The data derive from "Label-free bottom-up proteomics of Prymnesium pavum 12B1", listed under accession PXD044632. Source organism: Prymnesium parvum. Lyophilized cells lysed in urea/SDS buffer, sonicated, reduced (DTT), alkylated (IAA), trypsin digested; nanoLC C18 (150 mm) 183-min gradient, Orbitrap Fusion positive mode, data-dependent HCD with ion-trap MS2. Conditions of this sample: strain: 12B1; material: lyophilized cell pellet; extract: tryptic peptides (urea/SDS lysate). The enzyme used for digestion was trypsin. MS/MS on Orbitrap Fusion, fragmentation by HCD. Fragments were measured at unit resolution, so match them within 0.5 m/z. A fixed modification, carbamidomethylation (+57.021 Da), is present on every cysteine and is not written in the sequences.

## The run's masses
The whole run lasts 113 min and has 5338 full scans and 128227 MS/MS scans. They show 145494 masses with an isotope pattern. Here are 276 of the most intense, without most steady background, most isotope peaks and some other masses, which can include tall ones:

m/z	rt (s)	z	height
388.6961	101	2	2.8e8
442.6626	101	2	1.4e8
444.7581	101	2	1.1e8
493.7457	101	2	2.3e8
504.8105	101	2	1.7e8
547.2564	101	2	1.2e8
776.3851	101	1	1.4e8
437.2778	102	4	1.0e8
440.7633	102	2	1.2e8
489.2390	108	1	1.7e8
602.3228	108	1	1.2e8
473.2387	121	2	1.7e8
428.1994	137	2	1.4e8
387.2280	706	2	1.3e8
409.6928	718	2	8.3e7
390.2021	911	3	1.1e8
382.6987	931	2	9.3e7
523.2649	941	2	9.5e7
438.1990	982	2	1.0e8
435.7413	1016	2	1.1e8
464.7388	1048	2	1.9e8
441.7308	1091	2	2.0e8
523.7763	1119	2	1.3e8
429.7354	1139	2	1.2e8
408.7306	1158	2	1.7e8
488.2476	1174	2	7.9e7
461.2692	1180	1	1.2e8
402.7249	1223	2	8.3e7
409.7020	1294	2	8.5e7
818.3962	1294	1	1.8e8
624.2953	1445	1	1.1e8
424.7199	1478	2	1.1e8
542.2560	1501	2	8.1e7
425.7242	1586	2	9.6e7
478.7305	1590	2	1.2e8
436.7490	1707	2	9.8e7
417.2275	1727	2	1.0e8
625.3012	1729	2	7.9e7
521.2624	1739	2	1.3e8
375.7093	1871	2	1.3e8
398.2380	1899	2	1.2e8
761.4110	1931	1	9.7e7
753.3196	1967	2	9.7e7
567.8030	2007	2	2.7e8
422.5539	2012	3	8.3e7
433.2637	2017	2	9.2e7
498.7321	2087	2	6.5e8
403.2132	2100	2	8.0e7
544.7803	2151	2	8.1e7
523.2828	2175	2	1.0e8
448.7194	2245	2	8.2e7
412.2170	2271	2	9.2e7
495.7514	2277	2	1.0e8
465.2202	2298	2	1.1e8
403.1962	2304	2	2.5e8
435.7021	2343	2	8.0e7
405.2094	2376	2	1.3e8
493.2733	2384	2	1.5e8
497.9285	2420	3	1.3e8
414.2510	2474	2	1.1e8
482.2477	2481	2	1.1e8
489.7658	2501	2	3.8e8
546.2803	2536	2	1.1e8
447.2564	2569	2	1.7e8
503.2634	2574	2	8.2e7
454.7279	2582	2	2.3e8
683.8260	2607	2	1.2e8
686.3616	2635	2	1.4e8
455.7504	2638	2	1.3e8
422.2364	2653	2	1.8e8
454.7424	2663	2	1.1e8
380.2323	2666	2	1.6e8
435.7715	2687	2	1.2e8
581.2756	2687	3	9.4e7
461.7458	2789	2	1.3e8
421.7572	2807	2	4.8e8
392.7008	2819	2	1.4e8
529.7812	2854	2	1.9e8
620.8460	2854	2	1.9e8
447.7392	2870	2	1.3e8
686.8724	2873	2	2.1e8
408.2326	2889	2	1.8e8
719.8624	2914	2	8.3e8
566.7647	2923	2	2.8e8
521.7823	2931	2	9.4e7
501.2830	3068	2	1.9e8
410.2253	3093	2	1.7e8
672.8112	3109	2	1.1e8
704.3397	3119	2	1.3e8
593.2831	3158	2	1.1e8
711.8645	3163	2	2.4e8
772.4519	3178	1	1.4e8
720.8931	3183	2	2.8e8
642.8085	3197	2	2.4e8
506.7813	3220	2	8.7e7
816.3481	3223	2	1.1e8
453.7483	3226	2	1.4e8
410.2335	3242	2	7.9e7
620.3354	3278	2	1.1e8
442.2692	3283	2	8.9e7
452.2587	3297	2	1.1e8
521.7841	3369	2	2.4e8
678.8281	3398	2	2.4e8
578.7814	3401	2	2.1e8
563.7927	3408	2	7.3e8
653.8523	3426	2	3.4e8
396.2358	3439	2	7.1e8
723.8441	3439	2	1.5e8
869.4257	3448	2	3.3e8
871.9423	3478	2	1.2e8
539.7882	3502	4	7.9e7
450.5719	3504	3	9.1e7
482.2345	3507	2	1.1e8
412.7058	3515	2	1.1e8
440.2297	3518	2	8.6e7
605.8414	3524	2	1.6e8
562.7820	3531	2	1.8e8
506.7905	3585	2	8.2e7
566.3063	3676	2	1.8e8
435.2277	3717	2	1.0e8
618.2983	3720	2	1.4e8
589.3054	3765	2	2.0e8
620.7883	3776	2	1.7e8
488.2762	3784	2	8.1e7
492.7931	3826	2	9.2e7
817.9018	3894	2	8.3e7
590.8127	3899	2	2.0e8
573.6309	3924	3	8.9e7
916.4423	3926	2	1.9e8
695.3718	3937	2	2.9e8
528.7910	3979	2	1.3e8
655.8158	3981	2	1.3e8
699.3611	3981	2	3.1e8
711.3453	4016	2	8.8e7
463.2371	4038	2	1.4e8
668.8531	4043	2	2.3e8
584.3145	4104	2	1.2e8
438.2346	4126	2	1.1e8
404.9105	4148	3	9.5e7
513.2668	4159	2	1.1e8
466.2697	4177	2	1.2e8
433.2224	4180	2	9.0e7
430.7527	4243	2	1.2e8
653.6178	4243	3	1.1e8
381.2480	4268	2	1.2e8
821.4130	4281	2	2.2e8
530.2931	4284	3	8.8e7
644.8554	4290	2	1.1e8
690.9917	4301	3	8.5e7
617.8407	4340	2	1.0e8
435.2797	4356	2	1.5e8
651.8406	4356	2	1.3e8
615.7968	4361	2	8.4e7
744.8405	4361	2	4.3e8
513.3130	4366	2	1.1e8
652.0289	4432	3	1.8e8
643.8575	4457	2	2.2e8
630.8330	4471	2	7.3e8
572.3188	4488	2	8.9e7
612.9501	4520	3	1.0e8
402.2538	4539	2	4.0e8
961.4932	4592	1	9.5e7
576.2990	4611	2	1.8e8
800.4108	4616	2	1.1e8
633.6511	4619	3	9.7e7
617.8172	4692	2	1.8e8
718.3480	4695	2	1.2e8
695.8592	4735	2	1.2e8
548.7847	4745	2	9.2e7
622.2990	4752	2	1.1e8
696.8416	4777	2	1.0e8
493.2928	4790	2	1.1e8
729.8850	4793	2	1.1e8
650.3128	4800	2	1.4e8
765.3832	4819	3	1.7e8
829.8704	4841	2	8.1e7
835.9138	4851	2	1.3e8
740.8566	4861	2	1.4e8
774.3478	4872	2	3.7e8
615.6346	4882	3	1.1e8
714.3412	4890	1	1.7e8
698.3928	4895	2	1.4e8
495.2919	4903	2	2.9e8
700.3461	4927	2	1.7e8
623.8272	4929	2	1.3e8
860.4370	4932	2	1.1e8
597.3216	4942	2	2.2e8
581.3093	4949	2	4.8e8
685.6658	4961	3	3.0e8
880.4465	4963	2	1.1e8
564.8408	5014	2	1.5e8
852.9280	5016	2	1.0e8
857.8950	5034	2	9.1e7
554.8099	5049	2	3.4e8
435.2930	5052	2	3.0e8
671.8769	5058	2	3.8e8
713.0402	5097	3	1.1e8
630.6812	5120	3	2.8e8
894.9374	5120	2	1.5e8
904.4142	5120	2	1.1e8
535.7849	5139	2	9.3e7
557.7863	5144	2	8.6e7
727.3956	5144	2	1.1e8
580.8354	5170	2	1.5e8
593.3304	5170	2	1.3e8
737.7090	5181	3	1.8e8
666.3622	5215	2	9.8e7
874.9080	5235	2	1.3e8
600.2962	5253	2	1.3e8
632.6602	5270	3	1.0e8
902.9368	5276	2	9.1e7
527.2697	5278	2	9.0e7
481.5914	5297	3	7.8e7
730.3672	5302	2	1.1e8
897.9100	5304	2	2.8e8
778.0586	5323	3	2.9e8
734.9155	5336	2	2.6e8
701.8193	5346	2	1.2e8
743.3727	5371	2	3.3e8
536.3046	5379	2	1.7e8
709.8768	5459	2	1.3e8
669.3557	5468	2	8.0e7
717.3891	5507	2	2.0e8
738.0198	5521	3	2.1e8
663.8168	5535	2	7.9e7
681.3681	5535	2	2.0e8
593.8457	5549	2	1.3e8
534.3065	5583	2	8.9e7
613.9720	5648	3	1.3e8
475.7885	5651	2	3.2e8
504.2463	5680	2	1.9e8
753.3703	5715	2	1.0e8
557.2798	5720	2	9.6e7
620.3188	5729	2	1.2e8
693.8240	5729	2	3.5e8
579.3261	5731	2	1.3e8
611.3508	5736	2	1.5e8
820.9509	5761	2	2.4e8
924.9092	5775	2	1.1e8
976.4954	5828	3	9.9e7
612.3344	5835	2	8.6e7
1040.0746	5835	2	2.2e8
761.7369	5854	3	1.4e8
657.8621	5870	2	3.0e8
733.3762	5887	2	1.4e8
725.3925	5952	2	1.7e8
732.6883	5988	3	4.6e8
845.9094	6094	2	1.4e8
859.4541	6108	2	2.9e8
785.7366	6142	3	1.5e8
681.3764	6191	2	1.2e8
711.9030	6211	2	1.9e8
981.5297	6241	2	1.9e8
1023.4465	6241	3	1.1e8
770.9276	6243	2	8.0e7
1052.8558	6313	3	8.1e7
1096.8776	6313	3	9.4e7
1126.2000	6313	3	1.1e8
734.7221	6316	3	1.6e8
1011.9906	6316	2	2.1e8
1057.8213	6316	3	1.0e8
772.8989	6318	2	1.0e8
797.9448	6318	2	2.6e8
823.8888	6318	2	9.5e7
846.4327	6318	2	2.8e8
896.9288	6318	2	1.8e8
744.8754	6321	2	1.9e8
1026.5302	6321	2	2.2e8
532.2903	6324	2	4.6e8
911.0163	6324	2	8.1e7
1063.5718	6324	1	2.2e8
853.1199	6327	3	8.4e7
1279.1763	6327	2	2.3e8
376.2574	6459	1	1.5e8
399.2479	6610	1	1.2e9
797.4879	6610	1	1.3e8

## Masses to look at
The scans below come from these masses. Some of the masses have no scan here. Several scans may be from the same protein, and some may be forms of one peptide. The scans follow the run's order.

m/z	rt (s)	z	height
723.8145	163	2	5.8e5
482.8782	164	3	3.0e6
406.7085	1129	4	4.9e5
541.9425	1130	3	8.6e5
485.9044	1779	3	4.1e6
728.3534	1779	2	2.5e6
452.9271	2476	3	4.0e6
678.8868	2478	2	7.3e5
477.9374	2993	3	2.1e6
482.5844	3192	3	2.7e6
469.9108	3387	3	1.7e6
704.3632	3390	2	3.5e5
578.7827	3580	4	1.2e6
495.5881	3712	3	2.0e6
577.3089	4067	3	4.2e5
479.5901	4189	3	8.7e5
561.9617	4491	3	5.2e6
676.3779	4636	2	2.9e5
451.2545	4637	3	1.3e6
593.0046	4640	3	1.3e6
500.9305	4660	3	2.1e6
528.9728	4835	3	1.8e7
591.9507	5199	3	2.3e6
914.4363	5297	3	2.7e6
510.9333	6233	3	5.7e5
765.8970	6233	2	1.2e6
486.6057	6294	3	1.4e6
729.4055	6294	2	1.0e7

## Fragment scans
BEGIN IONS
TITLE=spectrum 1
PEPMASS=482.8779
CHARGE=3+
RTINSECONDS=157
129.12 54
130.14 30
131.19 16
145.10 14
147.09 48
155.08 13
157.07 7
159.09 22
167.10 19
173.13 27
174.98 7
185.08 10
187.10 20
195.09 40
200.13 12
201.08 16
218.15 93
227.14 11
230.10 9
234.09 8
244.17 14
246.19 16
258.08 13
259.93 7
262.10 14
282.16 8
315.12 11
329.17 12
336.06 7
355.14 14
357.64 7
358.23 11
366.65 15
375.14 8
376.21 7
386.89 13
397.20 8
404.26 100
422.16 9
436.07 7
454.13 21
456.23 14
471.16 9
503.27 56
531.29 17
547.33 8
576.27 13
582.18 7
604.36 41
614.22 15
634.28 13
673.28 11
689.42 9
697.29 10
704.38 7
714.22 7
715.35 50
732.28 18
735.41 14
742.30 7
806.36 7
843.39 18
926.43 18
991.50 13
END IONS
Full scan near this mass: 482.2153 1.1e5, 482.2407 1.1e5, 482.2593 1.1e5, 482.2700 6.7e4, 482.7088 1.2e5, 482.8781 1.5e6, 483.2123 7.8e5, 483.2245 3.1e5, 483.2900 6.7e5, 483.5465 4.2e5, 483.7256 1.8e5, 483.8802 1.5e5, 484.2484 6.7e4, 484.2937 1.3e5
Plausible peptides:
1) TCGHSGDQTVGEAK | 99%
From: Uncharacterized protein (AB1Y20_016539, A0AB34ICS9)
Peak annotations:
147.09 y(1)
218.15 y(2)
404.26 y(4)
503.27 y(5)
604.36 y(6)
732.28 y(7)
366.65 y(7)++
991.50 y(10)
673.28 y(13)++
262.10 b(2)
456.23 b(4)
715.35 b(7)
843.39 b(8)
422.16 b(8)++
129.12 y(1)-H2O
200.13 y(2)-H2O
329.17 y(3)-H2O
244.17 b(2)-H2O
582.18 b(6)-H2O
697.29 b(7)-H2O
234.09 a(2)

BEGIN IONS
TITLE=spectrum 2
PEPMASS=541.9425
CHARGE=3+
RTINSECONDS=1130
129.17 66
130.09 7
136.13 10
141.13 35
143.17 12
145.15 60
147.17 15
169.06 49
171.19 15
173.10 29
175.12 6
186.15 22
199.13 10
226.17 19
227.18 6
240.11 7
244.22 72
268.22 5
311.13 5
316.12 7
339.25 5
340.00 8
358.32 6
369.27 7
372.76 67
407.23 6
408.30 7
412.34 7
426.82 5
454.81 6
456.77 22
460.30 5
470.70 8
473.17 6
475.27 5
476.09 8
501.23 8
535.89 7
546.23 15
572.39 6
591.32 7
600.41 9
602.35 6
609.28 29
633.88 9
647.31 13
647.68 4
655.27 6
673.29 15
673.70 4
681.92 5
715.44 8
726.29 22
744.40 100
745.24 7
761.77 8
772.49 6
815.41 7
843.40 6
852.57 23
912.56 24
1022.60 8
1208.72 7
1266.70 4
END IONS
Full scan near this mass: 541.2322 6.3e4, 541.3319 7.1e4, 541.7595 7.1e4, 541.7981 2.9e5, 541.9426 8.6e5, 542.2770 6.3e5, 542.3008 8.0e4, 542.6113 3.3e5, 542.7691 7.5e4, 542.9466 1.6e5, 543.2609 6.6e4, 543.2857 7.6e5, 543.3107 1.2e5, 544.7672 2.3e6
Plausible peptides:
1) TAGKDEAVDKTTYPK | 99%
From: Geranylgeranyl diphosphate synthase (AB1Y20_020703, A0AB34JU98)
Peak annotations:
147.17 y(1)
244.22 y(2)
407.23 y(3)
369.27 y(6)++
852.57 y(7)
426.82 y(7)++
476.09 y(8)++
1022.60 y(9)
1266.70 y(11)
633.88 y(11)++
726.29 y(13)++
761.77 y(14)++
173.10 b(2)
358.32 b(4)
473.17 b(5)
602.35 b(6)
673.29 b(7)
772.49 b(8)
129.17 y(1)-H2O
226.17 y(2)-H2O
591.32 y(5)-H2O
655.27 b(7)-H2O
600.41 b(12)-H2O++
681.92 b(13)-H2O++
145.15 a(2)
609.28 y(5) or b(12)++
136.13 imm Y

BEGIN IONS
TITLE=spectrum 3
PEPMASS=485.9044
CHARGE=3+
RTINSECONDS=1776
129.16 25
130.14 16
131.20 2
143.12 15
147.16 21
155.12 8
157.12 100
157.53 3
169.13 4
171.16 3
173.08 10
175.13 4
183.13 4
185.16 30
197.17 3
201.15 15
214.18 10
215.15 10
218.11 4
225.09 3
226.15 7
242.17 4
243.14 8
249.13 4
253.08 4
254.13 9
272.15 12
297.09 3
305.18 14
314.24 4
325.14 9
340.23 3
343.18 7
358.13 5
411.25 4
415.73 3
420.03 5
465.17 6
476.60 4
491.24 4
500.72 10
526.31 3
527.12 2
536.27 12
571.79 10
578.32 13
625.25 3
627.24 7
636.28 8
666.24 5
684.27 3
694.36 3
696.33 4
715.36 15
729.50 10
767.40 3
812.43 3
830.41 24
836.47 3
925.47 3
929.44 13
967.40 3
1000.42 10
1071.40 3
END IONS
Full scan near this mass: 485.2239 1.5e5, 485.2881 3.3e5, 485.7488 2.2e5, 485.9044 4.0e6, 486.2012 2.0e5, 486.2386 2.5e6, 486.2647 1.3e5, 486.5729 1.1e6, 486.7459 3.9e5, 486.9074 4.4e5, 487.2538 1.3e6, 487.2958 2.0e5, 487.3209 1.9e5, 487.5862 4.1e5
Plausible peptides:
1) ALEAAAVDHSADSAK | 99%
From: CCT-beta (AB1Y20_021935, A0AB34JHG8)
Peak annotations:
147.16 y(1)
218.11 y(2)
305.18 y(3)
491.24 y(5)
578.32 y(6)
715.36 y(7)
830.41 y(8)
415.73 y(8)++
929.44 y(9)
465.17 y(9)++
1000.42 y(10)
500.72 y(10)++
536.27 y(11)++
571.79 y(12)++
636.28 y(13)++
185.16 b(2)
314.24 b(3)
129.16 y(1)-H2O
201.15 y(2)-NH3
157.12 a(2)

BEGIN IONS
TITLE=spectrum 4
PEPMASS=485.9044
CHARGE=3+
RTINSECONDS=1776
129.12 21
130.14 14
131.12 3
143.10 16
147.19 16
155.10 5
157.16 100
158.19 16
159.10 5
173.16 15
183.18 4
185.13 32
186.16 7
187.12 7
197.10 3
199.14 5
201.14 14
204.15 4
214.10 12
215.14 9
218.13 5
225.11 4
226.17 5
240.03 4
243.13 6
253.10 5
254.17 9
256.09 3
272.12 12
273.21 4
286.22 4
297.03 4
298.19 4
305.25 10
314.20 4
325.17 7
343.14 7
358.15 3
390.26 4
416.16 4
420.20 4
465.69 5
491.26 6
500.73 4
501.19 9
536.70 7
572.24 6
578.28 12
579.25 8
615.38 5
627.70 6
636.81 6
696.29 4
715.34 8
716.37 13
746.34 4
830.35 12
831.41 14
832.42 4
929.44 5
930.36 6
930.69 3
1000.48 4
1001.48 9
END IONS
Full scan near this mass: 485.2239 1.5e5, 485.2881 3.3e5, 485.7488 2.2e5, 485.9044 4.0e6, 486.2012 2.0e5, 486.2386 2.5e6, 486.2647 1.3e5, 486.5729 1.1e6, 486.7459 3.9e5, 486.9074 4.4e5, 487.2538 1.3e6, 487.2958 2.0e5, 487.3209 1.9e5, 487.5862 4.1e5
The same precursor as scan 3 and at about the same time. Shared peaks include scan 3's y(3), y(5), y(6), y(7), y(8), y(9), y(10) and y(10)++.
Plausible peptides:
1) ALEAAAVDHSADSAK | 99%
From: CCT-beta (AB1Y20_021935, A0AB34JHG8)
Peak annotations:
147.19 y(1)
218.13 y(2)
305.25 y(3)
420.20 y(4)
491.26 y(5)
578.28 y(6)
715.34 y(7)
830.35 y(8)
929.44 y(9)
1000.48 y(10)
501.19 y(10)++
185.13 b(2)
314.20 b(3)
129.12 y(1)-H2O
201.14 y(2)-NH3
157.16 a(2)
286.22 a(3)

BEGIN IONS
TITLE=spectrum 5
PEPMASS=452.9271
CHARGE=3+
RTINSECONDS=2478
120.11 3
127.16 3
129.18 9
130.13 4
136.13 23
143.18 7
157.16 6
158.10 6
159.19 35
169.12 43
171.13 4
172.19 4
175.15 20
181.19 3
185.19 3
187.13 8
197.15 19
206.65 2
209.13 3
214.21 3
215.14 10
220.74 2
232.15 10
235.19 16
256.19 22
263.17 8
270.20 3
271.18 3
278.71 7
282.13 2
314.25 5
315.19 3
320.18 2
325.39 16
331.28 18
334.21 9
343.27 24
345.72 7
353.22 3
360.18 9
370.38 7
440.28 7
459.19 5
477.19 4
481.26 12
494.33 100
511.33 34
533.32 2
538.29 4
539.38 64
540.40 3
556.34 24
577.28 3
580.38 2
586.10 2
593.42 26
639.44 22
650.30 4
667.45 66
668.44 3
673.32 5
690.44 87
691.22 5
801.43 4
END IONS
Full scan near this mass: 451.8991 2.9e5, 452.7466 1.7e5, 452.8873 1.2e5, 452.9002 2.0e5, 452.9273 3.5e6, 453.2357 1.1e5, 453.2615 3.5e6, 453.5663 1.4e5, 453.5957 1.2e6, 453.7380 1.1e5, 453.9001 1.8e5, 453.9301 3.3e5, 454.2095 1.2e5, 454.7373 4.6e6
Plausible peptides:
1) SVRPVQPVYVGR | 99%
From: 2-oxoglutarate dehydrogenase, mitochondrial (AB1Y20_005154, A0AB34J521)
Peak annotations:
175.15 y(1)
232.15 y(2)
331.28 y(3)
494.33 y(4)
593.42 y(5)
690.44 y(6)
345.72 y(6)++
187.13 b(2)
343.27 b(3)
440.28 b(4)
539.38 b(5)
667.45 b(6)
334.21 b(6)++
157.16 y(1)-H2O
214.21 y(2)-H2O
215.14 y(2)-NH3
314.25 y(3)-NH3
169.12 b(2)-H2O
159.19 a(2)
325.39 b(6)-H2O++ or b(3)-H2O
136.13 imm Y
540.40 b(5) 13C
668.44 b(6) 13C

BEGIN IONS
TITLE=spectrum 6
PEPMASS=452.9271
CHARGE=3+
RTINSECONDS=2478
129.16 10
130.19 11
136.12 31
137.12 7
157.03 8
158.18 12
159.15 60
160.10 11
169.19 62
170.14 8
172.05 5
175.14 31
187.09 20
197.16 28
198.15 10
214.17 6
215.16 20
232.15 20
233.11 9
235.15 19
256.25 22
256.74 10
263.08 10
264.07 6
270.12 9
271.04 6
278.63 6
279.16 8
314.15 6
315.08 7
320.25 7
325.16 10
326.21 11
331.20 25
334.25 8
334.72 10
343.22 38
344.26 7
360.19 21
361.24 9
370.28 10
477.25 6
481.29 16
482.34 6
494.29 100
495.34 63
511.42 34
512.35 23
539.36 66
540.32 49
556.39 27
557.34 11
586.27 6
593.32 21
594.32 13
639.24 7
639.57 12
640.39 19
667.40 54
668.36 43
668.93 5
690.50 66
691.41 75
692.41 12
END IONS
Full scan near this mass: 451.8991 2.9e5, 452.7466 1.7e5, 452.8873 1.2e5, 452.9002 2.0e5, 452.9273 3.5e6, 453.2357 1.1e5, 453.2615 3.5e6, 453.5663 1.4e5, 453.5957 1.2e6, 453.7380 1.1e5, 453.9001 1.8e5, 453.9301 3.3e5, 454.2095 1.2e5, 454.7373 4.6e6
The same precursor as scan 5 and at about the same time. Shared peaks include that scan's b(6), b(6)++, y(1), y(2), y(3), y(4), y(5) and y(6).
Plausible peptides:
1) SVRPVQPVYVGR | 99%
From: 2-oxoglutarate dehydrogenase, mitochondrial (AB1Y20_005154, A0AB34J521)
Peak annotations:
175.14 y(1)
232.15 y(2)
331.20 y(3)
494.29 y(4)
593.32 y(5)
690.50 y(6)
187.09 b(2)
343.22 b(3)
172.05 b(3)++
539.36 b(5)
667.40 b(6)
334.25 b(6)++
214.17 y(2)-H2O
215.16 y(2)-NH3
314.15 y(3)-NH3
477.25 y(4)-NH3
326.21 b(3)-NH3
159.15 a(2)
325.16 b(6)-H2O++ or b(3)-H2O
136.12 imm Y

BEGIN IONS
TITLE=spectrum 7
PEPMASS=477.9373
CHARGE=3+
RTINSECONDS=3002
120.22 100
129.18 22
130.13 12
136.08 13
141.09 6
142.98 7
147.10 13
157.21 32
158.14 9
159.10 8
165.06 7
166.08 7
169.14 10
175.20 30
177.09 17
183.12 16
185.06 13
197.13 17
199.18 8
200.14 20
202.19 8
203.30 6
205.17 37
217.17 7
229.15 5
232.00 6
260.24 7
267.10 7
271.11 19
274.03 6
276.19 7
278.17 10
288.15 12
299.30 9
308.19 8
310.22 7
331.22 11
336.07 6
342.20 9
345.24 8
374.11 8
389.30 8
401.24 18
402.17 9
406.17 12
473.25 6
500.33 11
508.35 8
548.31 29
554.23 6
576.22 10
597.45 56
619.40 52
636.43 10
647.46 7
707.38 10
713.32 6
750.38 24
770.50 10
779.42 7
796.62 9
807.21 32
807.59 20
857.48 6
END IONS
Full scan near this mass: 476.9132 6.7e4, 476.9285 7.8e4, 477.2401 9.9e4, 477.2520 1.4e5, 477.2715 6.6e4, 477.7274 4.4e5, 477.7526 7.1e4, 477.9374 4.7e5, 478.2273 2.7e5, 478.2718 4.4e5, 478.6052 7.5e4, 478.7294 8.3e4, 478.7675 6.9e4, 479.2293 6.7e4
Plausible peptides:
1) AQGLHEAQPVLIR | 99%
From: NACHT domain-containing protein (AB1Y20_011556, A0AB34IIW4)
Peak annotations:
175.20 y(1)
288.15 y(2)
401.24 y(3)
500.33 y(4)
597.45 y(5)
299.30 y(5)++
796.62 y(7)
200.14 b(2)
636.43 b(6)
707.38 b(7)
157.21 y(1)-H2O
183.12 b(2)-NH3
345.24 b(7)-H2O++
229.15 a(3)
342.20 a(4)

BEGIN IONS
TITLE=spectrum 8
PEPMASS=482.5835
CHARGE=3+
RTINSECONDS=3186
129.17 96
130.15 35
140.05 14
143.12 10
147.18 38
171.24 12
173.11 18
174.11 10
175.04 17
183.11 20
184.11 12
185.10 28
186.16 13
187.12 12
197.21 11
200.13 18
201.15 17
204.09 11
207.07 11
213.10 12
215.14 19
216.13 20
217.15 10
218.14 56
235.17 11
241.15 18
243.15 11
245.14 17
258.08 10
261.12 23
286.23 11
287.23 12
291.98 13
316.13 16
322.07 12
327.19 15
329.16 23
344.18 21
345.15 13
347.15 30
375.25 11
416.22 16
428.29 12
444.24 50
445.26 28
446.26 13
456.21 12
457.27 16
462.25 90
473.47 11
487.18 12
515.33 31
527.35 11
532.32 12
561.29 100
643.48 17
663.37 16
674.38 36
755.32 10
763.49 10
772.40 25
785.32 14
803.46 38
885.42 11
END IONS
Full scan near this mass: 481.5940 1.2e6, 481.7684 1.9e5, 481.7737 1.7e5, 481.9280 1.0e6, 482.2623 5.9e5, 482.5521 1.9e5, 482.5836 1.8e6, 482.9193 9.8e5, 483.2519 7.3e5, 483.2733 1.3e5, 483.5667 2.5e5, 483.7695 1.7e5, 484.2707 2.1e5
Plausible peptides:
1) SKEVAQELVDEAK | 99%
From: Geranylgeranyl diphosphate synthase (AB1Y20_020703, A0AB34JU98)
Peak annotations:
147.18 y(1)
218.14 y(2)
347.15 y(3)
462.25 y(4)
561.29 y(5)
674.38 y(6)
803.46 y(7)
216.13 b(2)
173.11 b(3)++
444.24 b(4)
515.33 b(5)
772.40 b(7)
885.42 b(8)
129.17 y(1)-H2O
200.13 y(2)-H2O
327.19 b(3)-H2O
416.22 a(4)

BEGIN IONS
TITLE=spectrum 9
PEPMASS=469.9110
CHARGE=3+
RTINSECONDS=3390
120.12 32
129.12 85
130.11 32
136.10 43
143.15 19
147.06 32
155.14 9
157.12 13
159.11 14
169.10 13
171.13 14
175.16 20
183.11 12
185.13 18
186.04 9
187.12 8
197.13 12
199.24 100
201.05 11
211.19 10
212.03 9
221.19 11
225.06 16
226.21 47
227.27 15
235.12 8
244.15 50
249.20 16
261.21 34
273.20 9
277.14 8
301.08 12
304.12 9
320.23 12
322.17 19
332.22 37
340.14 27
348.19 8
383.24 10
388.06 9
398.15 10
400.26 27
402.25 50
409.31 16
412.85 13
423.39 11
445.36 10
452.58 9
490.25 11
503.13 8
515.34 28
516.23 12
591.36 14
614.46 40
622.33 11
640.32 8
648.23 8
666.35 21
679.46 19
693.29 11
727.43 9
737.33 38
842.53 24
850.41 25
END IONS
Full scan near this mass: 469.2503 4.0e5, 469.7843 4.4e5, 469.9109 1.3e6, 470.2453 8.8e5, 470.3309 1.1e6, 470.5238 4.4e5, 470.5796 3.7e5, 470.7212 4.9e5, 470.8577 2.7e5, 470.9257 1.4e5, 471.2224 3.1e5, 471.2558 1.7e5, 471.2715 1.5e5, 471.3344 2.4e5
Plausible peptides:
1) LIDSHYYAIANK | 99%
From: Uncharacterized protein (AB1Y20_005325, A0AB34J5M3)
Peak annotations:
147.06 y(1)
261.21 y(2)
332.22 y(3)
445.36 y(4)
679.46 y(6)
340.14 y(6)++
842.53 y(7)
490.25 y(8)++
591.36 y(10)++
129.12 y(1)-H2O
199.24 a(2)
136.10 imm Y

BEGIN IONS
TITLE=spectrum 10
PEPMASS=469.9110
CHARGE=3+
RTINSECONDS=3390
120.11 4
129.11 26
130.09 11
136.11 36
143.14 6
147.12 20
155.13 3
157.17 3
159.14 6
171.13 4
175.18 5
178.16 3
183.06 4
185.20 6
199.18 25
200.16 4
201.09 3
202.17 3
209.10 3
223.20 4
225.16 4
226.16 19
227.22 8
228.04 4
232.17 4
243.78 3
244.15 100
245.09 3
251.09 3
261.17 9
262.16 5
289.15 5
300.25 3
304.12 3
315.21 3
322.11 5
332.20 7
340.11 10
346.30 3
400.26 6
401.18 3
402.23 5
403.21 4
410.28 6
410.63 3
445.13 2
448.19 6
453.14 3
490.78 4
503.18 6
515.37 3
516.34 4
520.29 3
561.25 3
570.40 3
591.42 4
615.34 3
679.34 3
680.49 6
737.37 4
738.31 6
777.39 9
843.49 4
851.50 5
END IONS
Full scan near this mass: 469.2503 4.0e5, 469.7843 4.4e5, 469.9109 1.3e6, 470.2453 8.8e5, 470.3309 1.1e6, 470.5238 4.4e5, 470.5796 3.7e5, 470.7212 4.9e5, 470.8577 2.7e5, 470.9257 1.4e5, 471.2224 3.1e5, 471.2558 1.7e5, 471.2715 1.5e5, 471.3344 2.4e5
Same precursor as scan 9 and at about the same time. Shared peaks include scan 9's y(1), y(2), y(3), y(6), y(6)++ and y(10)++.
Plausible peptides:
1) LIDSHYYAIANK | 99%
From: Uncharacterized protein (AB1Y20_005325, A0AB34J5M3)
Peak annotations:
147.12 y(1)
261.17 y(2)
332.20 y(3)
516.34 y(5)
679.34 y(6)
340.11 y(6)++
591.42 y(10)++
129.11 y(1)-H2O
244.15 y(2)-NH3
199.18 a(2)
136.11 imm Y

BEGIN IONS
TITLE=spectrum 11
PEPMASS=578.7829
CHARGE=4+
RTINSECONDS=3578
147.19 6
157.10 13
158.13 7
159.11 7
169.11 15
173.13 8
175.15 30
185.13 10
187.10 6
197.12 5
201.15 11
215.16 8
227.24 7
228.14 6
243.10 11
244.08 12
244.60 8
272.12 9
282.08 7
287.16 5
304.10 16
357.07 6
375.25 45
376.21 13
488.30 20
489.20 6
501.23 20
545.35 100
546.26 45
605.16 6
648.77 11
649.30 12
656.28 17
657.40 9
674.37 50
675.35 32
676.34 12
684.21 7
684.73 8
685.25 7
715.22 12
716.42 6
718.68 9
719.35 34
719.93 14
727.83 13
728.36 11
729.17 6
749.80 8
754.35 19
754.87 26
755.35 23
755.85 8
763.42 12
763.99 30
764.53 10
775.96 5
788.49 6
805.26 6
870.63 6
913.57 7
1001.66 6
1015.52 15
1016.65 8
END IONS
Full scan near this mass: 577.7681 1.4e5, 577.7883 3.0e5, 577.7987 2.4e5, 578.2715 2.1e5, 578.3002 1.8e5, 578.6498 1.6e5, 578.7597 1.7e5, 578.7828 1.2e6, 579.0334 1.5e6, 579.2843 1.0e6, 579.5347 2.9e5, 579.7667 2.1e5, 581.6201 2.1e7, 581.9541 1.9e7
Plausible peptides:
1) SRPTTGDNSVHGSASALEGLAER | 99%
From: Uncharacterized protein (AB1Y20_005325, A0AB34J5M3)
Peak annotations:
175.15 y(1)
304.10 y(2)
375.25 y(3)
488.30 y(4)
244.60 y(4)++
545.35 y(5)
674.37 y(6)
244.08 b(2)
272.12 b(5)++
715.22 b(7)
1015.52 b(10)
648.77 b(13)++
727.83 b(15)++
763.42 b(16)++
157.10 y(1)-H2O
287.16 y(2)-NH3
656.28 y(6)-H2O
754.35 b(16)-H2O++
376.21 y(3) 13C
489.20 y(4) 13C
546.26 y(5) 13C
657.40 y(6)-H2O 13C
716.42 b(7) 13C

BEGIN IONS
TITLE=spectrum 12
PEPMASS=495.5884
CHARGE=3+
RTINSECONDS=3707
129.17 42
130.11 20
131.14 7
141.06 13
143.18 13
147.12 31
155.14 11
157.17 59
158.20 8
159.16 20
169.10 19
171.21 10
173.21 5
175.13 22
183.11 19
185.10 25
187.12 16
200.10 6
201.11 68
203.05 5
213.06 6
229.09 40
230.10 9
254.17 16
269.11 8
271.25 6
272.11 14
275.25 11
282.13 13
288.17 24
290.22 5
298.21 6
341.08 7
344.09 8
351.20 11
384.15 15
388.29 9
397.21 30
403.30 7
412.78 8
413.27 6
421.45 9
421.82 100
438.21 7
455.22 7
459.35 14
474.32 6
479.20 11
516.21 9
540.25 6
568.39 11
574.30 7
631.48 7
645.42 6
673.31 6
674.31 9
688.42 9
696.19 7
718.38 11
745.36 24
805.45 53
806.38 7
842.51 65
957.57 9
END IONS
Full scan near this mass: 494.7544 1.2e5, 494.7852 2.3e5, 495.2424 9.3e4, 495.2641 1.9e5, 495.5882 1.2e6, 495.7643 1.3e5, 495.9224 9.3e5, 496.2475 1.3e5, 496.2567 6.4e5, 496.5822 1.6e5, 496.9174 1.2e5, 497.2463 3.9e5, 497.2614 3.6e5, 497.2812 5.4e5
Plausible peptides:
1) EGLDLDPGNDALKK | 99%
From: Uncharacterized protein (AB1Y20_005325, A0AB34J5M3)
Peak annotations:
147.12 y(1)
275.25 y(2)
388.29 y(3)
459.35 y(4)
574.30 y(5)
688.42 y(6)
745.36 y(7)
842.51 y(8)
421.82 y(8)++
957.57 y(9)
479.20 y(9)++
187.12 b(2)
129.17 y(1)-H2O
412.78 y(8)-H2O++
169.10 b(2)-H2O
282.13 b(3)-H2O
397.21 b(4)-H2O
540.25 b(11)-H2O++
159.16 a(2)
272.11 a(3)

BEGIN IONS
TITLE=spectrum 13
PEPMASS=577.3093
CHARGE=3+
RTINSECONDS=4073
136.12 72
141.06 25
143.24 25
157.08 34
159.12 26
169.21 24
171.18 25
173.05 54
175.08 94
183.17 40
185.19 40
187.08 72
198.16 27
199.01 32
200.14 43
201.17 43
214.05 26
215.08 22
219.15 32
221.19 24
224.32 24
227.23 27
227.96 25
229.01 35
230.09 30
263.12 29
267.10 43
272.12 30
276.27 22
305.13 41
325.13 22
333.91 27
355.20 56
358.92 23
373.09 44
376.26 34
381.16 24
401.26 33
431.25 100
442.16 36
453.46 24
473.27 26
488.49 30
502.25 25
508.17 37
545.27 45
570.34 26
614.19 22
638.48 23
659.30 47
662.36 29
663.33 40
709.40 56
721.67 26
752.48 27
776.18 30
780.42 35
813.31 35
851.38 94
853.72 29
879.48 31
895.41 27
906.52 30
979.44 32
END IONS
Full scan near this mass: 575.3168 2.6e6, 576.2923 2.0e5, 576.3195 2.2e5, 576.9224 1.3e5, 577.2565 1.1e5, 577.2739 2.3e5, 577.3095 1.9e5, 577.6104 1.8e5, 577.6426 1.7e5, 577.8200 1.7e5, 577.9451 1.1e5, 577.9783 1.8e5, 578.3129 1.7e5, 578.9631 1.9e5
Plausible peptides:
1) TKPTPLLQAAYDAGQR | 99%
From: Pyridoxal phosphate homeostasis protein (AB1Y20_001207, A0AB34KBV9)
Peak annotations:
175.08 y(1)
431.25 y(4)
709.40 y(6)
355.20 y(6)++
780.42 y(7)
851.38 y(8)
979.44 y(9)
263.12 b(5)++
638.48 b(6)
376.26 b(7)++
879.48 b(8)
157.08 y(1)-H2O
136.12 imm Y

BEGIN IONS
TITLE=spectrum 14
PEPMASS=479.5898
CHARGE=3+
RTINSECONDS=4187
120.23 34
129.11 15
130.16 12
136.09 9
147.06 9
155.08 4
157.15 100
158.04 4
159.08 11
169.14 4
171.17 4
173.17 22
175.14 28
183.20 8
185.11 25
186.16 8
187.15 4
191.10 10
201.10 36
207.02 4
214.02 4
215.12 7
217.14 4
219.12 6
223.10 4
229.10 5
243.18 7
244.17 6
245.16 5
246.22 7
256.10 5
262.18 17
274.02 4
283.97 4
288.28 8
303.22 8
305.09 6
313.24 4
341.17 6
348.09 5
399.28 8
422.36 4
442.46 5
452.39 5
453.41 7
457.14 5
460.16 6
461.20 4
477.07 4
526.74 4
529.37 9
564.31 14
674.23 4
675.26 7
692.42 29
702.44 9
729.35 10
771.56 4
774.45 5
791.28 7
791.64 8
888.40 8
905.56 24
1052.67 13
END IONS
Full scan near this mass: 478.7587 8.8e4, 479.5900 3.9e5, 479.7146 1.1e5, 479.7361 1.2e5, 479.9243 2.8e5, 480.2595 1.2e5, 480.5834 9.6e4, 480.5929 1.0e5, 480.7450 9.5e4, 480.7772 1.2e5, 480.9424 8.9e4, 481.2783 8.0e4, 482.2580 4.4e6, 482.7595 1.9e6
Plausible peptides:
1) AIEAFNVQNFKR | 99%
From: Uncharacterized protein (AB1Y20_005325, A0AB34J5M3)
Peak annotations:
175.14 y(1)
303.22 y(2)
564.31 y(4)
692.42 y(5)
905.56 y(7)
453.41 y(7)++
1052.67 y(8)
526.74 y(8)++
185.11 b(2)
774.45 y(6)-NH3
157.15 a(2) or y(1)-H2O
120.23 imm F

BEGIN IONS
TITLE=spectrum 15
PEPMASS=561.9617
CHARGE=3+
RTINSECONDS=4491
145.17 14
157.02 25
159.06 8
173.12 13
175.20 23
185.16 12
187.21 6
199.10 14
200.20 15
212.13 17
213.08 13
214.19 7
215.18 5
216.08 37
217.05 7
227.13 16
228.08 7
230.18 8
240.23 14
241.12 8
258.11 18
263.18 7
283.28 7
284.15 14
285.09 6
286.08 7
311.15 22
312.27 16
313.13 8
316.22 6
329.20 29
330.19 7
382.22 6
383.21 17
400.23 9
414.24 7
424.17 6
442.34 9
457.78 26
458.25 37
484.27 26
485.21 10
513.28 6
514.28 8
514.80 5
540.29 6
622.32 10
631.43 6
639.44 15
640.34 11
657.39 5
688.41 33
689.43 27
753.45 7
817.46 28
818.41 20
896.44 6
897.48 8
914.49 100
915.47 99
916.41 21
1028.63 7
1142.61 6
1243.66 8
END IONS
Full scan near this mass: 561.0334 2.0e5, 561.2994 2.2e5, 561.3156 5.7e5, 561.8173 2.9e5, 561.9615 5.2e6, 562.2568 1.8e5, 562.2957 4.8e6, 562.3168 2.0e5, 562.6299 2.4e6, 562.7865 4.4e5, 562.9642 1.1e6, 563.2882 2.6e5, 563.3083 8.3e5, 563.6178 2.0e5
Plausible peptides:
1) VGTAITNLPEGFTAHR | 99%
From: 2-oxoglutarate dehydrogenase, mitochondrial (AB1Y20_005154, A0AB34J521)
Peak annotations:
175.20 y(1)
383.21 y(3)
484.27 y(4)
631.43 y(5)
316.22 y(5)++
688.41 y(6)
817.46 y(7)
914.49 y(8)
457.78 y(8)++
514.28 y(9)++
157.02 b(2)
258.11 b(3)
329.20 b(4)
442.34 b(5)
657.39 b(7)
896.44 y(8)-H2O
897.48 y(8)-NH3
240.23 b(3)-H2O
311.15 b(4)-H2O
639.44 b(7)-H2O
753.45 b(8)-NH3
230.18 a(3)
485.21 y(4) 13C

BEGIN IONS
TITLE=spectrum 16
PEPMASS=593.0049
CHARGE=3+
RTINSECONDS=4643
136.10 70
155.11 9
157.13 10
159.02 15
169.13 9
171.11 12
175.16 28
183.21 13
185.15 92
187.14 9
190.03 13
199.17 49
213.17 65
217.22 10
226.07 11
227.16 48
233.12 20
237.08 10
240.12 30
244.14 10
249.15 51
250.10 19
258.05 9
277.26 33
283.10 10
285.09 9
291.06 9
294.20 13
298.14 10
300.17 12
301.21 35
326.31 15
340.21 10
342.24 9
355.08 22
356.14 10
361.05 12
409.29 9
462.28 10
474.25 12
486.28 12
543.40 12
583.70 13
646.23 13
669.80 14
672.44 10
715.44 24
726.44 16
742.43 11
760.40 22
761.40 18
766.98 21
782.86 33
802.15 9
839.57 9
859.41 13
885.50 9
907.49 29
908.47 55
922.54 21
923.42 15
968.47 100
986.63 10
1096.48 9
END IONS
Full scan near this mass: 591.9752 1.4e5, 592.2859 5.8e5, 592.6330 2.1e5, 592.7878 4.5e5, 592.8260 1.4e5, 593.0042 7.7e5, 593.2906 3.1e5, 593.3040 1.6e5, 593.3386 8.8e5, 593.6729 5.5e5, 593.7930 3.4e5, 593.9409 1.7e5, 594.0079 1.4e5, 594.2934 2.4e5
Plausible peptides:
1) VLLLLEKPEGPTADGPK | 99%
From: Thioredoxin domain-containing protein (AB1Y20_019145, A0AB34JRJ4)
Peak annotations:
244.14 y(2)
301.21 y(3)
742.43 y(8)
968.47 y(10)
1096.48 y(11)
669.80 y(13)++
726.44 y(14)++
782.86 y(15)++
839.57 y(16)++
213.17 b(2)
326.31 b(3)
646.23 b(12)++
226.07 y(2)-H2O
227.16 y(2)-NH3
283.10 y(3)-H2O
185.15 a(2)

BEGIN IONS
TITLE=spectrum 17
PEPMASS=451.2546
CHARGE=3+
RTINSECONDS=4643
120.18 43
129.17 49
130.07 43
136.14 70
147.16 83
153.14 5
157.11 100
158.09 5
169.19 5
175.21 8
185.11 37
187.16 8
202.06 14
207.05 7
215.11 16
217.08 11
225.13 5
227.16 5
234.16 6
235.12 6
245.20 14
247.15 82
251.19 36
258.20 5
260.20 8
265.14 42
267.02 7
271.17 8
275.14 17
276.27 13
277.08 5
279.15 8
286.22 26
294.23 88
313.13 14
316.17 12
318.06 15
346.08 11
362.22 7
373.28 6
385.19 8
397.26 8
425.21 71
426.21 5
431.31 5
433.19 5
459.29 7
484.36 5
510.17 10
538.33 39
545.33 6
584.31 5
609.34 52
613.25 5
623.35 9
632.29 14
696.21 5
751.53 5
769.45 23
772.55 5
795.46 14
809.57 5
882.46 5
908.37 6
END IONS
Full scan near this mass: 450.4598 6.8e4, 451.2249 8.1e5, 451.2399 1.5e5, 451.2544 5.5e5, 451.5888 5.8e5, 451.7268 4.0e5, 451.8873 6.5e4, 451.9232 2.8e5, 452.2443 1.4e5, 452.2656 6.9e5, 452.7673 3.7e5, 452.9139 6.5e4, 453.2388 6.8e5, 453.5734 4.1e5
Plausible peptides:
1) AIVDAIHSGDLLK | 99%
From: phosphoenolpyruvate carboxykinase (ATP) (AB1Y20_018832, A0AB34JSS8)
Peak annotations:
147.16 y(1)
260.20 y(2)
373.28 y(3)
187.16 y(3)++
545.33 y(5)
632.29 y(6)
769.45 y(7)
385.19 y(7)++
882.46 y(8)
584.31 y(11)++
185.11 b(2)
129.17 y(1)-H2O
157.11 a(2)

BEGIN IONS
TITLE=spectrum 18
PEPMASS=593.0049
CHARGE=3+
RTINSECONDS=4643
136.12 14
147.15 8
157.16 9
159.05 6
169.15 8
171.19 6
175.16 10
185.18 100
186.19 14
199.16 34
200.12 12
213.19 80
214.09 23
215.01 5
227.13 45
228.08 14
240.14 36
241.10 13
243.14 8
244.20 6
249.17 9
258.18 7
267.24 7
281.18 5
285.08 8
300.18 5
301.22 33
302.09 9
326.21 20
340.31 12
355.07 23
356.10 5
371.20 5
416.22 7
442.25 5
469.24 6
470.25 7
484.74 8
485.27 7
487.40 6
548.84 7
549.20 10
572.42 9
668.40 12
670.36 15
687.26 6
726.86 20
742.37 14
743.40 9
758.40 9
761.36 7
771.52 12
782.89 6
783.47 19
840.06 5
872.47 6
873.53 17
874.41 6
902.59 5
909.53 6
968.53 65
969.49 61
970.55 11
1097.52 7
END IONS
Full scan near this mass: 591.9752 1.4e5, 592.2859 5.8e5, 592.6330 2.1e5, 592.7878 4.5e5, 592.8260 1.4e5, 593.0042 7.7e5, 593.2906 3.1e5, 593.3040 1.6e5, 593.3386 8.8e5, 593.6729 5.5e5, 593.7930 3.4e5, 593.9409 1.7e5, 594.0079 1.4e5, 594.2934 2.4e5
Same precursor as scan 16 and at about the same time. The peaks in common include that scan's b(2), b(3), y(3), y(8), y(10), y(14)++ and y(15)++.
Plausible peptides:
1) VLLLLEKPEGPTADGPK | 99%
From: Thioredoxin domain-containing protein (AB1Y20_019145, A0AB34JRJ4)
Peak annotations:
147.15 y(1)
301.22 y(3)
416.22 y(4)
487.40 y(5)
742.37 y(8)
968.53 y(10)
549.20 y(11)++
726.86 y(14)++
782.89 y(15)++
213.19 b(2)
326.21 b(3)
227.13 y(2)-NH3
469.24 y(5)-H2O
470.25 y(5)-NH3
668.40 y(7)-NH3
758.40 b(15)-H2O++
185.18 a(2)
484.74 y(10)++ or y(14)+++

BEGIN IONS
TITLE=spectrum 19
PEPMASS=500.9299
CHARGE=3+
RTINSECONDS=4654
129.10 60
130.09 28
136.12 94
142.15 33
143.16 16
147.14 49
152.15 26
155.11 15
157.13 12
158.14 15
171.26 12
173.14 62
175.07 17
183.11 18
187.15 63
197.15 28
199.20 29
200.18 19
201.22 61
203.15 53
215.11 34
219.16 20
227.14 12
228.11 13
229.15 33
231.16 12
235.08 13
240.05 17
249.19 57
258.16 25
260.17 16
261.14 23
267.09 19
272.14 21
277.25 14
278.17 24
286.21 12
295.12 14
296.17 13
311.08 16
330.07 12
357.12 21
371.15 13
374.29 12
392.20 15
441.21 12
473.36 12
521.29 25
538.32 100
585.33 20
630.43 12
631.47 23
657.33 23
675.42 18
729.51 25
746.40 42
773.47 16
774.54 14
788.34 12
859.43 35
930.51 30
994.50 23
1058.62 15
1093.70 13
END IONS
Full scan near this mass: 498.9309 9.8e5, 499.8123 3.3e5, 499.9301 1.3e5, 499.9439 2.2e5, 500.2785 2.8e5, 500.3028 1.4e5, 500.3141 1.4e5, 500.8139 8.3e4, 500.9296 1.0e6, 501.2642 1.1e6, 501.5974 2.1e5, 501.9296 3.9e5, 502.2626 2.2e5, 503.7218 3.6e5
Plausible peptides:
1) LTVEQALAHPYMK | 99%
From: Mitogen-activated protein kinase (AB1Y20_002178, A0AB34J770)
Peak annotations:
147.14 y(1)
278.17 y(2)
441.21 y(3)
538.32 y(4)
675.42 y(5)
746.40 y(6)
859.43 y(7)
930.51 y(8)
1058.62 y(9)
215.11 b(2)
129.10 y(1)-H2O
260.17 y(2)-H2O
261.14 y(2)-NH3
657.33 y(5)-H2O
197.15 b(2)-H2O
473.36 b(9)-H2O++
187.15 a(2)
286.21 a(3)
136.12 imm Y

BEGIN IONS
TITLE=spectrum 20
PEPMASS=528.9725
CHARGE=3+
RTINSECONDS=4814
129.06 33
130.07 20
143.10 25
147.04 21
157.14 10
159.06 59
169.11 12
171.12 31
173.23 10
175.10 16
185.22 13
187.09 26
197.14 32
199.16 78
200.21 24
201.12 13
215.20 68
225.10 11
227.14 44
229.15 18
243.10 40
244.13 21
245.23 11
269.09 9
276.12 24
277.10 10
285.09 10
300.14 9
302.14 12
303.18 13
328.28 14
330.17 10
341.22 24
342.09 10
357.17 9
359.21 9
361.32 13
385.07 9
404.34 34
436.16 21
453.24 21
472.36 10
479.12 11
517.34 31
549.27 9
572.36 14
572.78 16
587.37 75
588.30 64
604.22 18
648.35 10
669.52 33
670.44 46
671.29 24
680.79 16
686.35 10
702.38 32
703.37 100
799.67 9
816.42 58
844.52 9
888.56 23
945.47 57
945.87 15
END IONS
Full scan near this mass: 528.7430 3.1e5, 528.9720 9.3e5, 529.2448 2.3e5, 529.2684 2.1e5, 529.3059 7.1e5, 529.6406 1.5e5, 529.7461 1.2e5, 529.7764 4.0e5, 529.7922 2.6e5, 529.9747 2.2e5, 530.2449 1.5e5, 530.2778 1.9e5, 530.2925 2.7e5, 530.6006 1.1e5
Plausible peptides: no peptide assigned

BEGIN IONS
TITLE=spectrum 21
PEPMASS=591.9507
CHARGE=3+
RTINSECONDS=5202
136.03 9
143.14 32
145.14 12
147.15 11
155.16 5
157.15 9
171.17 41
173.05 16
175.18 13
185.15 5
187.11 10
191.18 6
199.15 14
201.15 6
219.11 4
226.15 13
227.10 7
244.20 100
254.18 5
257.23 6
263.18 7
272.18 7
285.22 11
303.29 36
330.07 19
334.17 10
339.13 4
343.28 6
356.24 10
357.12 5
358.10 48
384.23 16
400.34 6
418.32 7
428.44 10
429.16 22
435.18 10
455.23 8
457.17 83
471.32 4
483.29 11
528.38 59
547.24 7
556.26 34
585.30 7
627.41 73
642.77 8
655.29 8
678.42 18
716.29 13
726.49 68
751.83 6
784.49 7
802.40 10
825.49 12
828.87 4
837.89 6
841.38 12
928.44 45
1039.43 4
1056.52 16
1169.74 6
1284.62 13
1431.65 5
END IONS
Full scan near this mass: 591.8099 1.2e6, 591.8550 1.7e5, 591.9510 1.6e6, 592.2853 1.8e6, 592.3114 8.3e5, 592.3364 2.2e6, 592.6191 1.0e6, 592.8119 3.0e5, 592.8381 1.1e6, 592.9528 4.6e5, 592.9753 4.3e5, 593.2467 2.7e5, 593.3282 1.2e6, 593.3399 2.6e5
Plausible peptides:
1) VATAFDLQSYMEDKR | 99%
From: Geranylgeranyl diphosphate synthase (AB1Y20_020703, A0AB34JU98)
Peak annotations:
175.18 y(1)
303.29 y(2)
418.32 y(3)
547.24 y(4)
678.42 y(5)
841.38 y(6)
928.44 y(7)
1056.52 y(8)
1169.74 y(9)
585.30 y(9)++
1284.62 y(10)
642.77 y(10)++
429.16 y(10)+++
1431.65 y(11)
716.29 y(11)++
751.83 y(12)++
802.40 y(13)++
837.89 y(14)++
171.17 b(2)
272.18 b(3)
343.28 b(4)
157.15 y(1)-H2O
285.22 y(2)-H2O
400.34 y(3)-H2O
1039.43 y(8)-NH3
828.87 y(14)-H2O++
254.18 b(3)-H2O
143.14 a(2)
244.20 a(3)
136.03 imm Y

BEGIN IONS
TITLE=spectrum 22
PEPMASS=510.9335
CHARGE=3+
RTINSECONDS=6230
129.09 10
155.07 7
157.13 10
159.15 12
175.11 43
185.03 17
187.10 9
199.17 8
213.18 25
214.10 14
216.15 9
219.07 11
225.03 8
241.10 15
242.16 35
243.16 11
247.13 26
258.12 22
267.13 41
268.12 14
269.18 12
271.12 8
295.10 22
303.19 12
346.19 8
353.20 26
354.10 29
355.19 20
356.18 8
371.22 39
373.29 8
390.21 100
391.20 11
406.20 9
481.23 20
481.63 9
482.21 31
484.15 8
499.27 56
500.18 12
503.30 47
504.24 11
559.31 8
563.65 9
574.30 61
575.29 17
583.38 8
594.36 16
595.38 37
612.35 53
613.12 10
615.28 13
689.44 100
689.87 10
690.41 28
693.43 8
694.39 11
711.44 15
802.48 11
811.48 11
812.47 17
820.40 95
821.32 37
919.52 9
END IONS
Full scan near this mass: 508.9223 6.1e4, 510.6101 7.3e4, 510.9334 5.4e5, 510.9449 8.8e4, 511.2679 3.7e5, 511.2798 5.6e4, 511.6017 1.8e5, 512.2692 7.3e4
Plausible peptides:
1) QELQLVMDAISQR | 99%
From: Uncharacterized protein (AB1Y20_005325, A0AB34J5M3)
Peak annotations:
175.11 y(1)
303.19 y(2)
390.21 y(3)
503.30 y(4)
574.30 y(5)
689.44 y(6)
820.40 y(7)
919.52 y(8)
258.12 b(2)
371.22 b(3)
499.27 b(4)
612.35 b(5)
711.44 b(6)
615.28 b(11)++
157.13 y(1)-H2O
241.10 b(2)-NH3
353.20 b(3)-H2O
481.23 b(4)-H2O
482.21 b(4)-NH3
594.36 b(5)-H2O
391.20 y(3) 13C
500.18 b(4) 13C
504.24 y(4) 13C
575.29 y(5) 13C
821.32 y(7) 13C

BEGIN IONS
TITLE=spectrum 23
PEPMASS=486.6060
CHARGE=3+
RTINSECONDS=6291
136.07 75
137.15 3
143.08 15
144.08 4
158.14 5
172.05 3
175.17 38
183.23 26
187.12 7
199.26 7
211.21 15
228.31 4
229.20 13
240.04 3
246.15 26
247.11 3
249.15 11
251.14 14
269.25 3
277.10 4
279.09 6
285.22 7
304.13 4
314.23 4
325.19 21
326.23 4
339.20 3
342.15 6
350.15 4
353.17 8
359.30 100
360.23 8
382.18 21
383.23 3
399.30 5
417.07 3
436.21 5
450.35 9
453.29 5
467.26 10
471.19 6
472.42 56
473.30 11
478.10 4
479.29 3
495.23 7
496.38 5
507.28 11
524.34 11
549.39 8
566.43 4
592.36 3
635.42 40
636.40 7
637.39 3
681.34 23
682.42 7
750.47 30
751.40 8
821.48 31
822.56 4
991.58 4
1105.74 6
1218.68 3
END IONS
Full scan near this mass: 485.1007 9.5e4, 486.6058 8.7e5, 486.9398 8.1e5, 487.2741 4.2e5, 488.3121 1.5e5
Plausible peptides:
1) AAPLNGLADYIIAR | 99%
From: Geranylgeranyl diphosphate synthase (AB1Y20_020703, A0AB34JU98)
Peak annotations:
175.17 y(1)
246.15 y(2)
359.30 y(3)
472.42 y(4)
635.42 y(5)
750.47 y(6)
821.48 y(7)
991.58 y(9)
1105.74 y(10)
1218.68 y(11)
143.08 b(2)
240.04 b(3)
353.17 b(4)
467.26 b(5)
524.34 b(6)
158.14 y(1)-NH3
229.20 y(2)-NH3
450.35 b(5)-NH3
507.28 b(6)-NH3
325.19 a(4)
136.07 imm Y
360.23 y(3) 13C
473.30 y(4) 13C
636.40 y(5) 13C
751.40 y(6) 13C
822.56 y(7) 13C

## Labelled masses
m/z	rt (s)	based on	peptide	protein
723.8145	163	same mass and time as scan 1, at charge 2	TCGHSGDQTVGEAK	Uncharacterized protein (A0AB34ICS9)
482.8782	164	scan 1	TCGHSGDQTVGEAK	Uncharacterized protein (A0AB34ICS9)
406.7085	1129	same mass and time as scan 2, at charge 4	TAGKDEAVDKTTYPK	Geranylgeranyl diphosphate synthase (A0AB34JU98)
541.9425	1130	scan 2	TAGKDEAVDKTTYPK	Geranylgeranyl diphosphate synthase (A0AB34JU98)
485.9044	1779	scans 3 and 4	ALEAAAVDHSADSAK	CCT-beta (A0AB34JHG8)
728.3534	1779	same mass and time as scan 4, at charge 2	ALEAAAVDHSADSAK	CCT-beta (A0AB34JHG8)
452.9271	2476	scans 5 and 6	SVRPVQPVYVGR	2-oxoglutarate dehydrogenase, mitochondrial (A0AB34J521)
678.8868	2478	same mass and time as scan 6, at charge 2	SVRPVQPVYVGR	2-oxoglutarate dehydrogenase, mitochondrial (A0AB34J521)
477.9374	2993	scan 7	AQGLHEAQPVLIR	NACHT domain-containing protein (A0AB34IIW4)
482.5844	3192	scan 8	SKEVAQELVDEAK	Geranylgeranyl diphosphate synthase (A0AB34JU98)
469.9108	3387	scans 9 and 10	LIDSHYYAIANK	Uncharacterized protein (A0AB34J5M3)
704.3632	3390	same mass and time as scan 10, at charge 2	LIDSHYYAIANK	Uncharacterized protein (A0AB34J5M3)
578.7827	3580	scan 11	SRPTTGDNSVHGSASALEGLAER	Uncharacterized protein (A0AB34J5M3)
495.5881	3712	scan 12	EGLDLDPGNDALKK	Uncharacterized protein (A0AB34J5M3)
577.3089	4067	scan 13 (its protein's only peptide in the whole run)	TKPTPLLQAAYDAGQR	Pyridoxal phosphate homeostasis protein (A0AB34KBV9) (rests on one peptide)
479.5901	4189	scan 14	AIEAFNVQNFKR	Uncharacterized protein (A0AB34J5M3)
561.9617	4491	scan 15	VGTAITNLPEGFTAHR	2-oxoglutarate dehydrogenase, mitochondrial (A0AB34J521)
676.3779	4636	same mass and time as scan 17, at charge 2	AIVDAIHSGDLLK	phosphoenolpyruvate carboxykinase (ATP) (A0AB34JSS8)
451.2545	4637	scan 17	AIVDAIHSGDLLK	phosphoenolpyruvate carboxykinase (ATP) (A0AB34JSS8)
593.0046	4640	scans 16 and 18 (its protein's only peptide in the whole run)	VLLLLEKPEGPTADGPK	Thioredoxin domain-containing protein (A0AB34JRJ4) (rests on one peptide)
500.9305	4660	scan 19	LTVEQALAHPYMK	Mitogen-activated protein kinase (A0AB34J770)
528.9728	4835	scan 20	unlabelled	-
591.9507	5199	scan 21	VATAFDLQSYMEDKR	Geranylgeranyl diphosphate synthase (A0AB34JU98)
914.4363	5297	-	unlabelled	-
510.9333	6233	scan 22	QELQLVMDAISQR	Uncharacterized protein (A0AB34J5M3)
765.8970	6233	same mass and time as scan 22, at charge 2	QELQLVMDAISQR	Uncharacterized protein (A0AB34J5M3)
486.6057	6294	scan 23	AAPLNGLADYIIAR	Geranylgeranyl diphosphate synthase (A0AB34JU98)
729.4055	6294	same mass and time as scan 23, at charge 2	AAPLNGLADYIIAR	Geranylgeranyl diphosphate synthase (A0AB34JU98)

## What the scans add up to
- Scans 2, 8, 21 and 23: 4 peptides of Geranylgeranyl diphosphate synthase (AB1Y20_020703, A0AB34JU98). These scans cover residues 35-49, 275-289, 296-308 and 318-331 of its 333 residues.
- Scans 5, 6 and 15: 2 peptides of 2-oxoglutarate dehydrogenase, mitochondrial (AB1Y20_005154, A0AB34J521). These scans cover residues 720-735 and 1078-1089 of its 1116 residues.
- Scans 9, 10, 11, 12, 14 and 22: 5 peptides of Uncharacterized protein (AB1Y20_005325, A0AB34J5M3). These scans cover residues 133-155, 279-290, 518-531, 660-672 and 683-694 of its 919 residues.